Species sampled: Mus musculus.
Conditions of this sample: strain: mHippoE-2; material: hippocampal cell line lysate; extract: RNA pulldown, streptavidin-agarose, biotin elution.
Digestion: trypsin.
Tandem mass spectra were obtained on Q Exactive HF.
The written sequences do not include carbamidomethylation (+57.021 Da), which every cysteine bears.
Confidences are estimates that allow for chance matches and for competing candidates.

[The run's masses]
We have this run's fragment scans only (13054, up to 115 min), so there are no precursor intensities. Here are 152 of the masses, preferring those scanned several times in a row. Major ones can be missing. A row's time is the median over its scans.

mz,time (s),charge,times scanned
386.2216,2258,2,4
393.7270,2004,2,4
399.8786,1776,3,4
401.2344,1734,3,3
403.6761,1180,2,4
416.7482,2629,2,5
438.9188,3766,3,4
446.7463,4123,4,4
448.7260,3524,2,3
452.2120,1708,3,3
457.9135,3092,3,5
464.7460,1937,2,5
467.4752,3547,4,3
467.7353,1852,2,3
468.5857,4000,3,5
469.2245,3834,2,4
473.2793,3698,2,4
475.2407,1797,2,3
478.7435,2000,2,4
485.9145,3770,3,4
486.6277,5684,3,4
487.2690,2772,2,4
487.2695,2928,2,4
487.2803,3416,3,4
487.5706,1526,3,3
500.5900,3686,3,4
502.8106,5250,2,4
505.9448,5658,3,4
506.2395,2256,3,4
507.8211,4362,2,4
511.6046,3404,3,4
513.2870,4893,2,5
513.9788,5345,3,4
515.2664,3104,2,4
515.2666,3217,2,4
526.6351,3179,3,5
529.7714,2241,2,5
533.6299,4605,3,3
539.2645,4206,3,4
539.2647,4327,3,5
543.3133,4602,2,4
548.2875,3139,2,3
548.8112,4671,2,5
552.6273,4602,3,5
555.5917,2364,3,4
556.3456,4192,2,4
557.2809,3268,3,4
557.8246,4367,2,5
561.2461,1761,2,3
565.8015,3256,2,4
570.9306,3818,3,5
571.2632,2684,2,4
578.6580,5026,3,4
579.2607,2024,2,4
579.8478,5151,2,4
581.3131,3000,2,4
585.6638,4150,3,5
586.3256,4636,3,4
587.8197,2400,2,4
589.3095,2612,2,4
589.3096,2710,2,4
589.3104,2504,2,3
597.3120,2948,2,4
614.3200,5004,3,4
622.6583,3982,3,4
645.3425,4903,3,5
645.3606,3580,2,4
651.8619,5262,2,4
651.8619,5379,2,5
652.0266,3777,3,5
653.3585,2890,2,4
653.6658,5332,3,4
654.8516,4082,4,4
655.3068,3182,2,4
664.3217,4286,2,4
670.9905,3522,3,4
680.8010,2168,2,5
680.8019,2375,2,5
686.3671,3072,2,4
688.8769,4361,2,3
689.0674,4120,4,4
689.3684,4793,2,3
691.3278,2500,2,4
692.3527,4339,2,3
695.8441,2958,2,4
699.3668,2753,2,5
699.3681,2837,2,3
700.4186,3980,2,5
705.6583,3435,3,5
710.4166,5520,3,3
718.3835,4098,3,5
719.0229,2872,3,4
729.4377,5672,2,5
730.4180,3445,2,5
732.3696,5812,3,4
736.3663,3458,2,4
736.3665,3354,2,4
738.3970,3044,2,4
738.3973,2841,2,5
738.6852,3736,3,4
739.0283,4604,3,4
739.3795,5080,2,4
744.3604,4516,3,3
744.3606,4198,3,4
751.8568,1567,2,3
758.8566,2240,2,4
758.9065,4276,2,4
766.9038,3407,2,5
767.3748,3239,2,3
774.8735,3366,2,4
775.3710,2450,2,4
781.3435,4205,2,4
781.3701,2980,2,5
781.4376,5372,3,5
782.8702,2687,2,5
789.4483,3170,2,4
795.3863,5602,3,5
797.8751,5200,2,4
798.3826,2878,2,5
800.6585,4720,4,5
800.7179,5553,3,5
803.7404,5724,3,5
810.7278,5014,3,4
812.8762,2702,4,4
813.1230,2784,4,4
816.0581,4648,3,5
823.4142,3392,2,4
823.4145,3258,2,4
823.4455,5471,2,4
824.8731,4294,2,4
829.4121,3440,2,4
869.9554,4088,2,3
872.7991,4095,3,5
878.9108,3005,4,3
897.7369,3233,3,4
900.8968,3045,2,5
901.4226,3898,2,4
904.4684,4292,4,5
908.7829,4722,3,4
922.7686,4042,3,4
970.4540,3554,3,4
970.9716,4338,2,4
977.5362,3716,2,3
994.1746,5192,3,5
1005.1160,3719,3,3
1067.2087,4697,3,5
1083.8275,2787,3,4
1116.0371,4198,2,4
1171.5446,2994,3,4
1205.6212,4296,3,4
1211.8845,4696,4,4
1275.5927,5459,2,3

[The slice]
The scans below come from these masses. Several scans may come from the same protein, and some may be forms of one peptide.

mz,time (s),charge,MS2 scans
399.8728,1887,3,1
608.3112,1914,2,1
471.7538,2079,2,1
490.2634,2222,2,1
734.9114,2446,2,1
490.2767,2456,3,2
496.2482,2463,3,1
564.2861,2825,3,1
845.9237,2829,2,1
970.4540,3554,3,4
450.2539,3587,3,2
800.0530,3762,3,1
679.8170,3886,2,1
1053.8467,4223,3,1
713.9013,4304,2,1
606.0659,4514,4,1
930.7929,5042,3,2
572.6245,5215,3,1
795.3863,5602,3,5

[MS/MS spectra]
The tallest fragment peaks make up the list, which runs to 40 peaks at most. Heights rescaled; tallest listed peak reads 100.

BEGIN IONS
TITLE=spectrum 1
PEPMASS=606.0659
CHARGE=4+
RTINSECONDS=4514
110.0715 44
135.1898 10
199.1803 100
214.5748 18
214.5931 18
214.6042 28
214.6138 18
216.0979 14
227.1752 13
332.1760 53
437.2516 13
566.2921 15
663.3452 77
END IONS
Interpretation: LLGTSADVDIHHLASLDPEVYR
Confidence: 60%
Source protein: Ubiquitin-protein ligase E3C (Ube3c, Q80U95), if the peptide is right
Peaks accounted for:
a2: 199.18
y5: 663.35
y5²⁺: 332.18
imm H: 110.07
y4: 566.29
y3: 437.25
b2: 227.18

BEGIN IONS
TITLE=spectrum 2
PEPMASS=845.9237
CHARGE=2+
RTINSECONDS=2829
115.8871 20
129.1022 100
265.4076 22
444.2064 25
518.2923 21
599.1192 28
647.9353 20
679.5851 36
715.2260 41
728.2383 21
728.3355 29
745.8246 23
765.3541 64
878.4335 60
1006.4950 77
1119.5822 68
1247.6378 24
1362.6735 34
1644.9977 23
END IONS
Interpretation: AEKDQLQLSCTELR
Confidence: 99%
Source protein: Cytospin-B (Specc1, Q5SXY1)
Peaks accounted for:
y8: 1006.50
y9: 1119.58
y6: 765.35
y7: 878.43
y11: 1362.67
b4: 444.21
y10: 1247.64
y4: 518.29

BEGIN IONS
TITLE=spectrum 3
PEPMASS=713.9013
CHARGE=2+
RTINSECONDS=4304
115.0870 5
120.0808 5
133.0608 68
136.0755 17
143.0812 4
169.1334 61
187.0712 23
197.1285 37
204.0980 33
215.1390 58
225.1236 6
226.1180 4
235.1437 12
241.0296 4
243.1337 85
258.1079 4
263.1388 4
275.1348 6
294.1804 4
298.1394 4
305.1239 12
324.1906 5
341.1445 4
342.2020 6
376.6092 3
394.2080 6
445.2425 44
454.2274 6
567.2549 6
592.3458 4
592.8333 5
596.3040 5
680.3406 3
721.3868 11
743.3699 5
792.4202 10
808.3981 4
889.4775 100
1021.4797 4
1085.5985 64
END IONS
Interpretation: EIVPVPAEGVAAFK
Confidence: 99%
Source protein: E3 ubiquitin-protein ligase TRIM56 (Trim56, Q80VI1)
Peaks accounted for:
y9: 889.48
b2: 243.13
y11: 1085.60
internal VP-CO: 169.13
a2: 215.14
y9²⁺: 445.24
internal VP: 197.13
internal EG: 187.07
y7: 721.39
y8: 792.42
internal PAEGV: 454.23
b2-H2O: 225.12
b3: 342.20
y12²⁺: 592.83
internal AA-CO: 115.09
imm F: 120.08
b3-H2O: 324.19
y2: 294.18
internal AA: 143.08
y6: 592.35
internal PAE: 298.14
internal AEG: 258.11

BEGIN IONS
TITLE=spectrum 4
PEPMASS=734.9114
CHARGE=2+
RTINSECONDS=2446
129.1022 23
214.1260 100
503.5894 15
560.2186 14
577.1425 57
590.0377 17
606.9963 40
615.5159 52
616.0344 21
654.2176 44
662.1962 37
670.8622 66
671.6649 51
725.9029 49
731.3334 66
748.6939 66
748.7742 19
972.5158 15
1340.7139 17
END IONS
Interpretation: KPATVLKPGDWEK
Confidence: 90%
Source protein: 5'-3' exoribonuclease 2 (Xrn2, Q9DBR1)
Peaks accounted for:
y12²⁺: 670.86
y6: 731.33
prec-H2O²⁺: 725.90
y1-H2O: 129.10
y12: 1340.71
y8: 972.52

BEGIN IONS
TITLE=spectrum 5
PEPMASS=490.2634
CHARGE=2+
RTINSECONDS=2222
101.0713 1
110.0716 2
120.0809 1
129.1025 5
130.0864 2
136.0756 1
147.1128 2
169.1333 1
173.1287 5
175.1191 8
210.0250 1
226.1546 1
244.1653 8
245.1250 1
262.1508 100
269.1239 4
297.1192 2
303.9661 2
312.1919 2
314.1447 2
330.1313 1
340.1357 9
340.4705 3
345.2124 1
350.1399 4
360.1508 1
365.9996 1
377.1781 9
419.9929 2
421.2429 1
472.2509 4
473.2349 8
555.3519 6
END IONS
Interpretation: [-17.0265]-QGGAQPLTPK
Confidence: 90%
Source protein: E3 ubiquitin-protein ligase TRIM56 (Trim56, Q80VI1)
Peaks accounted for:
y2: 244.17
y5: 555.35
y1-H2O: 129.10
a4: 269.12
b4: 297.12
y1: 147.11
y1-NH3: 130.09
imm Q: 101.07
y3: 345.21
y2-H2O: 226.15

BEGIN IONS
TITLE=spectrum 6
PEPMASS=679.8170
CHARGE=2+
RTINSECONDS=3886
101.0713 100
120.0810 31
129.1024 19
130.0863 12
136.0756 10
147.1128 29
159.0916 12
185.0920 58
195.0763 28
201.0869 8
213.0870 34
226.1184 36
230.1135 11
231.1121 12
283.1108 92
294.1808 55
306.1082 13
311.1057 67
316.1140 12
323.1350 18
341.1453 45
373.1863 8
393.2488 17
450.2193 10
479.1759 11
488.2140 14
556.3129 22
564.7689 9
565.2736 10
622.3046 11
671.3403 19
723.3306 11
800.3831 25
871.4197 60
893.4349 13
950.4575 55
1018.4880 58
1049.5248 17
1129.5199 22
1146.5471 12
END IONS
Interpretation: DPQFAEDYVFK
Confidence: 99%
Source protein: 5'-3' exoribonuclease 2 (Xrn2, Q9DBR1)
Peaks accounted for:
imm Q: 101.07
y7: 871.42
a2: 185.09
y8: 1018.49
y2: 294.18
b3: 341.15
internal PQ: 226.12
b2: 213.09
imm F: 120.08
y1: 147.11
b2-H2O: 195.08
y6: 800.38
y4: 556.31
y9-NH3: 1129.52
y1-H2O: 129.10
y5: 671.34
b3-H2O: 323.14
y3: 393.25
b4: 488.21
internal AED: 316.11
y1-NH3: 130.09
y9: 1146.55
y10²⁺: 622.30
internal AEDY: 479.18
imm Y: 136.08
y9-H2O²⁺+i: 565.27
y9-H2O²⁺: 564.77
internal AE: 201.09
internal PQF: 373.19

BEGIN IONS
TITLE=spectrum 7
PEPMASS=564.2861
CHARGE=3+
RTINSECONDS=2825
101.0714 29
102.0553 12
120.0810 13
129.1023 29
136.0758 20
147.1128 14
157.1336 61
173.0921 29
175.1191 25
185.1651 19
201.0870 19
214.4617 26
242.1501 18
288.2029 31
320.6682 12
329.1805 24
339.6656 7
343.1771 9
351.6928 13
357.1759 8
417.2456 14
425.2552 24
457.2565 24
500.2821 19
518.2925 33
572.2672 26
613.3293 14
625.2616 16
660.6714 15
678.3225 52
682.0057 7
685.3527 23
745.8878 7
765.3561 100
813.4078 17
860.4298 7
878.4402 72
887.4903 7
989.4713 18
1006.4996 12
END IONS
The same neutral mass as scan 2, in a different charge state and at about the same time. Shared peaks include that scan's y4, y6, y7 and y8.
Interpretation: AEKDQLQLSCTELR
Confidence: 99%
Source protein: Cytospin-B (Specc1, Q5SXY1)
Peaks accounted for:
y6: 765.36
y7: 878.44
y5: 678.32
y4: 518.29
y2: 288.20
a2: 173.09
imm Q: 101.07
b5: 572.27
y1: 175.12
b3: 329.18
b6: 685.35
y4-H2O: 500.28
b2: 201.09
internal QL: 242.15
y8-NH3: 989.47
b7: 813.41
y3: 417.25
y8: 1006.50
imm E: 102.06
b6²⁺: 343.18
internal DQL: 357.18
y12²⁺: 745.89
y5²⁺: 339.67
y7-H2O: 860.43

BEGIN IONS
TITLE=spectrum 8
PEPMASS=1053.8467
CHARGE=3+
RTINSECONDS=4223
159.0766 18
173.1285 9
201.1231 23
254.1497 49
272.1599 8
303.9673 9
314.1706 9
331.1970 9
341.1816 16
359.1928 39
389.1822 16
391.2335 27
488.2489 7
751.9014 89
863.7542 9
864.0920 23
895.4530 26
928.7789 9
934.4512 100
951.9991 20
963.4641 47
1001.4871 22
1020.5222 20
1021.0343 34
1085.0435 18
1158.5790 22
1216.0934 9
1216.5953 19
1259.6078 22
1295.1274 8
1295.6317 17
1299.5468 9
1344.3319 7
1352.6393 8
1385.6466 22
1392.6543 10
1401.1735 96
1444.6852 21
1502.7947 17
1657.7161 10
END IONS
Interpretation: ASLSPDASDFEHITADTPSRPLSATSNPFK
Confidence: 90%
Source protein: Cytospin-B (Specc1, Q5SXY1)
Peaks accounted for:
y26²⁺: 1401.17
y14²⁺: 751.90
b3-H2O: 254.15
y27³⁺: 963.46
b4: 359.19
y3: 391.23
y17²⁺: 895.45
internal SL: 201.12
y21²⁺: 1158.58
y23²⁺: 1259.61
y27²⁺: 1444.69
y19²⁺: 1020.52
y18²⁺: 952.00
y22²⁺+i: 1216.60
b2: 159.08
y20²⁺: 1085.04
y14: 1502.79
y24²⁺+i: 1295.63
b4-H2O: 341.18
y26-NH3²⁺: 1392.65
b16: 1657.72
y22²⁺: 1216.09
internal SL-CO: 173.13
a4: 331.20
y24²⁺: 1295.13
y25²⁺: 1352.64
b3: 272.16
y4-NH3: 488.25

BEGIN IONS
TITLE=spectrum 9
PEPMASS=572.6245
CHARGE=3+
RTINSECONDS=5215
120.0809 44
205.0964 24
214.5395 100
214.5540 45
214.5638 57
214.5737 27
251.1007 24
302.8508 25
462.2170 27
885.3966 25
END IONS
Interpretation: FGVVTEVVM[+15.9949]IYDAEK
Confidence: 60%
Source protein: DAZ-associated protein 1 (Dazap1, Q9JII5), if the peptide is right
Peaks accounted for:
imm F: 120.08
y4: 462.22
y7: 885.40
b2: 205.10

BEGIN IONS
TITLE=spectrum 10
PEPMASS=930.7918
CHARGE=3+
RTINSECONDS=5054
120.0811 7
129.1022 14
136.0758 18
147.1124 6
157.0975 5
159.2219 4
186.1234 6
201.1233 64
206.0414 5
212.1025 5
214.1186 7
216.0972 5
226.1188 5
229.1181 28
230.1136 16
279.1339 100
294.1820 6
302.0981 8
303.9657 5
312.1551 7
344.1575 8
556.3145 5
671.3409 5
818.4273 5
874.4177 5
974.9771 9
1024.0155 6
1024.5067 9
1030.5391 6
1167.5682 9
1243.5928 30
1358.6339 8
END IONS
Compared with scan 6, this peptide measures about 1431.73 Da heavier. The peaks in common include scan 6's y1, y2, y4 and y5.
Interpretation: DLTQNTAVSINFKDPQFAEDYVFK
Confidence: 90%
Source protein: 5'-3' exoribonuclease 2 (Xrn2, Q9DBR1)
Peaks accounted for:
a2: 201.12
y10: 1243.59
b2: 229.12
imm Y: 136.08
internal TQ: 230.11
y1-H2O: 129.10
y11: 1358.63
internal TQN: 344.16
imm F: 120.08
b3-H2O: 312.16
y2: 294.18
y1: 147.11
y17²⁺: 1024.02
internal NT: 216.10
y14²⁺: 874.42
internal PQ: 226.12
y4: 556.31
y5: 671.34
internal TQ-H2O: 212.10

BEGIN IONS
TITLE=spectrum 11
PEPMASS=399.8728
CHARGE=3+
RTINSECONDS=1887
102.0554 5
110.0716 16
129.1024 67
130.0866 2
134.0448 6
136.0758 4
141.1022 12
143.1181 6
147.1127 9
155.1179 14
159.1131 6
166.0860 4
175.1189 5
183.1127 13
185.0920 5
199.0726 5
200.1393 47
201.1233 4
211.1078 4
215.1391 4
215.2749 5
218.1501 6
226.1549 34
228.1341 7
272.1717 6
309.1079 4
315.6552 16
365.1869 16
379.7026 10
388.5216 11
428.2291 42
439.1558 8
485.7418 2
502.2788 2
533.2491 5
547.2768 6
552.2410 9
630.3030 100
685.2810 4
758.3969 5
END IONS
Interpretation: NIDPKPCTPR
Confidence: 99%
Source protein: DAZ-associated protein 1 (Dazap1, Q9JII5)
Peaks accounted for:
y5: 630.30
a2: 200.14
y7²⁺: 428.23
internal PK: 226.15
y5²⁺: 315.66
y6²⁺: 379.70
b2: 228.13
y2: 272.17
y4: 533.25
y1: 175.12
y6: 758.40
b2-NH3: 211.11
y8²⁺: 485.74

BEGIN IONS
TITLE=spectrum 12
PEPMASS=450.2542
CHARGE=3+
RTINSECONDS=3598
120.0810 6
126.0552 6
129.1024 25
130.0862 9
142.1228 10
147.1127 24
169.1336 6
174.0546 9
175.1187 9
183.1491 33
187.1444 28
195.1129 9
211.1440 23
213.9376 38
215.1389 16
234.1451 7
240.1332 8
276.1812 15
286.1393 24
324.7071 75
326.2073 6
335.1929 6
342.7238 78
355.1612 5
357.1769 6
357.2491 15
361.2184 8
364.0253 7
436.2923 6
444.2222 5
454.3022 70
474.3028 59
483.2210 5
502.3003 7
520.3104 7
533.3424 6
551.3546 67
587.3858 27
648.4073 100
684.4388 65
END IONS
Interpretation: unidentified

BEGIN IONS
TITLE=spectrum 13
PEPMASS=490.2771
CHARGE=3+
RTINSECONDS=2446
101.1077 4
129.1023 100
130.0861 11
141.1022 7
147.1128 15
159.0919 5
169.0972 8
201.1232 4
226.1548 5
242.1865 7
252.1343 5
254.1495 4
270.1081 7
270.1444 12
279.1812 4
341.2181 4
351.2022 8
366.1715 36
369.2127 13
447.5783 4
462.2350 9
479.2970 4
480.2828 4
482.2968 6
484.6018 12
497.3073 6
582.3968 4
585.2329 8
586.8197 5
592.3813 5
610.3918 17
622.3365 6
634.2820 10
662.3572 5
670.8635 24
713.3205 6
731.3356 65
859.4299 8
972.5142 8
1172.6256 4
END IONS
The same neutral mass as scan 4, at another charge and at about the same time. Recurring here: scan 4's y6, y8 and y12²⁺.
Interpretation: KPATVLKPGDWEK
Confidence: 99%
Source protein: 5'-3' exoribonuclease 2 (Xrn2, Q9DBR1)
Peaks accounted for:
y1-H2O: 129.10
y6: 731.34
y6²⁺: 366.17
y12²⁺: 670.86
b6: 610.39
y1: 147.11
internal PATV: 369.21
prec-NH3³⁺: 484.60
internal PAT: 270.14
y1-NH3: 130.09
y5: 634.28
y3: 462.24
y8: 972.51
internal PA: 169.10
y7: 859.43
internal PGDWE: 585.23
internal PGD: 270.11
internal PA-CO: 141.10
internal LK: 242.19
b5: 497.31
internal PATVL: 482.30
y6-H2O: 713.32
y11²⁺: 622.34
y10²⁺: 586.82
b2: 226.15
internal PAT-H2O: 252.13
imm W: 159.09
b6-H2O: 592.38
b5-H2O: 479.30
b5-NH3: 480.28
y12³⁺: 447.58
b3-H2O: 279.18
a6: 582.40
internal TV: 201.12
y10: 1172.63
a1: 101.11

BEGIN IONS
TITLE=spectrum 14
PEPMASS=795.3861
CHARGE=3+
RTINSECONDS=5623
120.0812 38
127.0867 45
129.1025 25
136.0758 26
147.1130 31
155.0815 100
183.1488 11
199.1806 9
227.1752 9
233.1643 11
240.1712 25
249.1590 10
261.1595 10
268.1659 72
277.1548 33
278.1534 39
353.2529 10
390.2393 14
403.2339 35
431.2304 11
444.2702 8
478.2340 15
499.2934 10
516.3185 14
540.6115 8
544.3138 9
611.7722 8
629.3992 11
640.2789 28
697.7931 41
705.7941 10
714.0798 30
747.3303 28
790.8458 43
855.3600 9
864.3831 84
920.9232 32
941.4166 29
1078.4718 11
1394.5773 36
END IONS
Interpretation: not identified

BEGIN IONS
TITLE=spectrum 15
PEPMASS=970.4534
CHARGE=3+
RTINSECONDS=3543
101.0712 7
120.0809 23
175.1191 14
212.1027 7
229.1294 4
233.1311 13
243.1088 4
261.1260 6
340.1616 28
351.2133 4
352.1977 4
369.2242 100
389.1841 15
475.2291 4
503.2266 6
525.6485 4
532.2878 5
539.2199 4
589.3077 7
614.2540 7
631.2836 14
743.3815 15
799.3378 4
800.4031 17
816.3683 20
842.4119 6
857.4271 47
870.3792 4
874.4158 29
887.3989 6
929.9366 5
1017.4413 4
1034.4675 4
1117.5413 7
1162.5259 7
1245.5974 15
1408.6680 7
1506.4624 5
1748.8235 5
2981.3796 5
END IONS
Interpretation: M[+15.9949]IQNQNAAFQPNQYQM[+15.9949]LGGPGGYPPR
Confidence: 99%
Source protein: 5'-3' exoribonuclease 2 (Xrn2, Q9DBR1)
Peaks accounted for:
y3: 369.22
y9: 857.43
y16²⁺: 874.42
internal QPN: 340.16
imm F: 120.08
b7: 816.37
y8: 800.40
y7: 743.38
b3: 389.18
y12: 1245.60
b5: 631.28
y1: 175.12
a2: 233.13
y11: 1117.54
internal PN: 212.10
imm Q: 101.07
b5-NH3: 614.25
b10: 1162.53
y5: 589.31
y13: 1408.67
b2: 261.13
y16-CH4SO²⁺: 842.41
b8: 887.40
b4: 503.23
y17-NH3²⁺: 929.94
y4: 532.29
a4: 475.23
y3-NH3: 352.20
b9: 1034.47
b7-NH3: 799.34
y3-H2O: 351.21
b9-NH3: 1017.44
b8-NH3: 870.38
internal QN: 243.11

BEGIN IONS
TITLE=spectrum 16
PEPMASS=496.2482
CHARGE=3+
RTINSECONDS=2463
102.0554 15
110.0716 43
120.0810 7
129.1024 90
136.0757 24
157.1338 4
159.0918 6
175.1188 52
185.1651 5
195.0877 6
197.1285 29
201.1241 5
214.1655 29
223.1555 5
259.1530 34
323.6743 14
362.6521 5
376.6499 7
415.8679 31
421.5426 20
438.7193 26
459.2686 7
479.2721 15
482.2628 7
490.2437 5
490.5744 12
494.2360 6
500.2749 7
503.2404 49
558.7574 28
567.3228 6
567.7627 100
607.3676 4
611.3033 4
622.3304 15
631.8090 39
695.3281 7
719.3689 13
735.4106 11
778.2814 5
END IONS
Interpretation: [-17.0265]-QIKEETEEWRR
Confidence: 99%
Source protein: Cytospin-B (Specc1, Q5SXY1)
Peaks accounted for:
y8²⁺: 567.76
y1: 175.12
y7²⁺: 503.24
y9²⁺: 631.81
y3²⁺: 259.15
a2: 197.13
y8-H2O²⁺: 558.76
y6²⁺: 438.72
y9³⁺: 421.54
imm E: 102.06
y4²⁺: 323.67
prec-NH3³⁺: 490.57
b6-NH3: 695.33
b4: 482.26
y3-NH3: 500.27
y7-H2O²⁺: 494.24
imm W: 159.09
prec-H2O³⁺: 490.24
b5: 611.30

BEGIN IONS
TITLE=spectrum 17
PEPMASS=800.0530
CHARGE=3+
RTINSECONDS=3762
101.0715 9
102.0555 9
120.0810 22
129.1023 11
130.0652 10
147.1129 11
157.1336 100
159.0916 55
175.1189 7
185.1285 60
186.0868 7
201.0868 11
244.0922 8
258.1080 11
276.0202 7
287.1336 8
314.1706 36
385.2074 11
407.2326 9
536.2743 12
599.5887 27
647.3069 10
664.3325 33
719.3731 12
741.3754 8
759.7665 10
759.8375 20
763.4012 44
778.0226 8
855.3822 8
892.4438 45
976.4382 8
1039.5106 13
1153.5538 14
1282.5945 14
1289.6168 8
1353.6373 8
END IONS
Interpretation: AIEASSTVGQTAENFEVQEM[+15.9949]LK
Confidence: 99%
Source protein: Cytospin-B (Specc1, Q5SXY1)
Peaks accounted for:
a2: 157.13
b2: 185.13
y7: 892.44
y6: 763.40
b3: 314.17
y5: 664.33
imm F: 120.08
y9: 1153.55
y10: 1282.59
y8: 1039.51
y4: 536.27
y1-H2O: 129.10
y1: 147.11
b4: 385.21
internal EA: 201.09
internal QE: 258.11
y5-NH3: 647.31
imm Q: 101.07
y3: 407.23
imm E: 102.06
internal EN: 244.09
b8-H2O: 741.38
y11: 1353.64
internal GQT: 287.13
internal GQ: 186.09

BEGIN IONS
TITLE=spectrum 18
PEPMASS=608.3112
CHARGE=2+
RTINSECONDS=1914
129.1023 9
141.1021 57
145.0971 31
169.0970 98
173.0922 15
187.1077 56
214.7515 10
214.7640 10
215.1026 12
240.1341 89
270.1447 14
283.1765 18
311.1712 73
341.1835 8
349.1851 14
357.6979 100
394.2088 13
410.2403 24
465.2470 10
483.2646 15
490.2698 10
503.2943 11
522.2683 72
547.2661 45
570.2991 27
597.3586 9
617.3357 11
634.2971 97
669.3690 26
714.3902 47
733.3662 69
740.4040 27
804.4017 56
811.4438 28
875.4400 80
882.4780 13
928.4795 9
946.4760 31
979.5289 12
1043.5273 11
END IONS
Interpretation: TAPAAAVSPM[+15.9949]QR
Confidence: 99%
Source protein: Cytospin-B (Specc1, Q5SXY1)
Peaks accounted for:
internal AP: 169.10
y5: 634.30
internal APA: 240.13
y8: 875.44
internal APAA: 311.17
y10²⁺: 522.27
y6: 733.37
internal AP-CO: 141.10
internal VS: 187.11
y7: 804.40
y4: 547.27
a2: 145.10
y9: 946.48
y8-CH4SO: 811.44
y5-CH4SO: 570.30
y7-CH4SO: 740.40
y6-CH4SO: 669.37
internal PAAAV: 410.24
y4-CH4SO: 483.26
b2: 173.09
b3: 270.14
y9-CH4SO: 882.48
b5-H2O: 394.21
y10-CH4SO: 979.53
y10: 1043.53
y10-CH4SO²⁺: 490.27
b6-H2O: 465.25
b4: 341.18

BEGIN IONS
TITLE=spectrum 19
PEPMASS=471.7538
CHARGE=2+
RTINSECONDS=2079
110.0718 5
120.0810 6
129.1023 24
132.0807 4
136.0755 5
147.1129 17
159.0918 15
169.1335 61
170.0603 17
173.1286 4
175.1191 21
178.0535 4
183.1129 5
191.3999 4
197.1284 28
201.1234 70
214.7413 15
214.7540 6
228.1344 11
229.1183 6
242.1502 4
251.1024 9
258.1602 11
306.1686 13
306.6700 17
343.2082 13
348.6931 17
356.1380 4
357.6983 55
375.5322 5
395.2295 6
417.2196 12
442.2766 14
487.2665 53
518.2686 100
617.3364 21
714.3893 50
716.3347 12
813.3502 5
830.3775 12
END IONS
Interpretation: DIPVTGANR
Confidence: 99%
Source protein: Ubiquitin-protein ligase E3C (Ube3c, Q80U95)
Peaks accounted for:
y5: 518.27
a2: 201.12
internal PV-CO: 169.13
y7²⁺: 357.70
y7: 714.39
internal PV: 197.13
y6: 617.34
y1: 175.12
y7-H2O²⁺: 348.69
y4: 417.22
b2: 229.12

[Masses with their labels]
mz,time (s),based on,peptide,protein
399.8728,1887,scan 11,NIDPKPCTPR,Dazap1
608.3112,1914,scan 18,TAPAAAVSPM[+15.9949]QR,Specc1
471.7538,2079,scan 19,DIPVTGANR,Ube3c
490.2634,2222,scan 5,[-17.0265]-QGGAQPLTPK,Trim56
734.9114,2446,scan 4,KPATVLKPGDWEK,Xrn2
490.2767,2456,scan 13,KPATVLKPGDWEK,Xrn2
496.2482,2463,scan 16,[-17.0265]-QIKEETEEWRR,Specc1
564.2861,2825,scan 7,AEKDQLQLSCTELR,Specc1
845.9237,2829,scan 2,AEKDQLQLSCTELR,Specc1
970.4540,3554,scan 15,M[+15.9949]IQNQNAAFQPNQYQM[+15.9949]LGGPGGYPPR,Xrn2
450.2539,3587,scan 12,unknown,-
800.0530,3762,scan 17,AIEASSTVGQTAENFEVQEM[+15.9949]LK,Specc1
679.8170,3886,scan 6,DPQFAEDYVFK,Xrn2
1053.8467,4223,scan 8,ASLSPDASDFEHITADTPSRPLSATSNPFK,Specc1
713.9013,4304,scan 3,EIVPVPAEGVAAFK,Trim56
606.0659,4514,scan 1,LLGTSADVDIHHLASLDPEVYR (uncertain),"Ube3c, if the peptide is right"
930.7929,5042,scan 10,DLTQNTAVSINFKDPQFAEDYVFK,Xrn2
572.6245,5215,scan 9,FGVVTEVVM[+15.9949]IYDAEK (uncertain),"Dazap1, if the peptide is right"
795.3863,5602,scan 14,unknown,-

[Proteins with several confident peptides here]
- Scans 2, 7, 8, 16, 17 and 18: 5 peptides of Cytospin-B (Specc1, Q5SXY1). These scans cover residues 321-350, 564-585, 589-602, 713-723 and 856-867 of its 1067 residues.
- Scans 3 and 5: 2 peptides of E3 ubiquitin-protein ligase TRIM56 (Trim56, Q80VI1). These scans cover residues 61-74 and 406-415 of its 734 residues.
- Scans 4, 6, 10, 13 and 15: 4 peptides of 5'-3' exoribonuclease 2 (Xrn2, Q9DBR1). These scans cover residues 744-767, 776-788 and 896-921 of its 951 residues.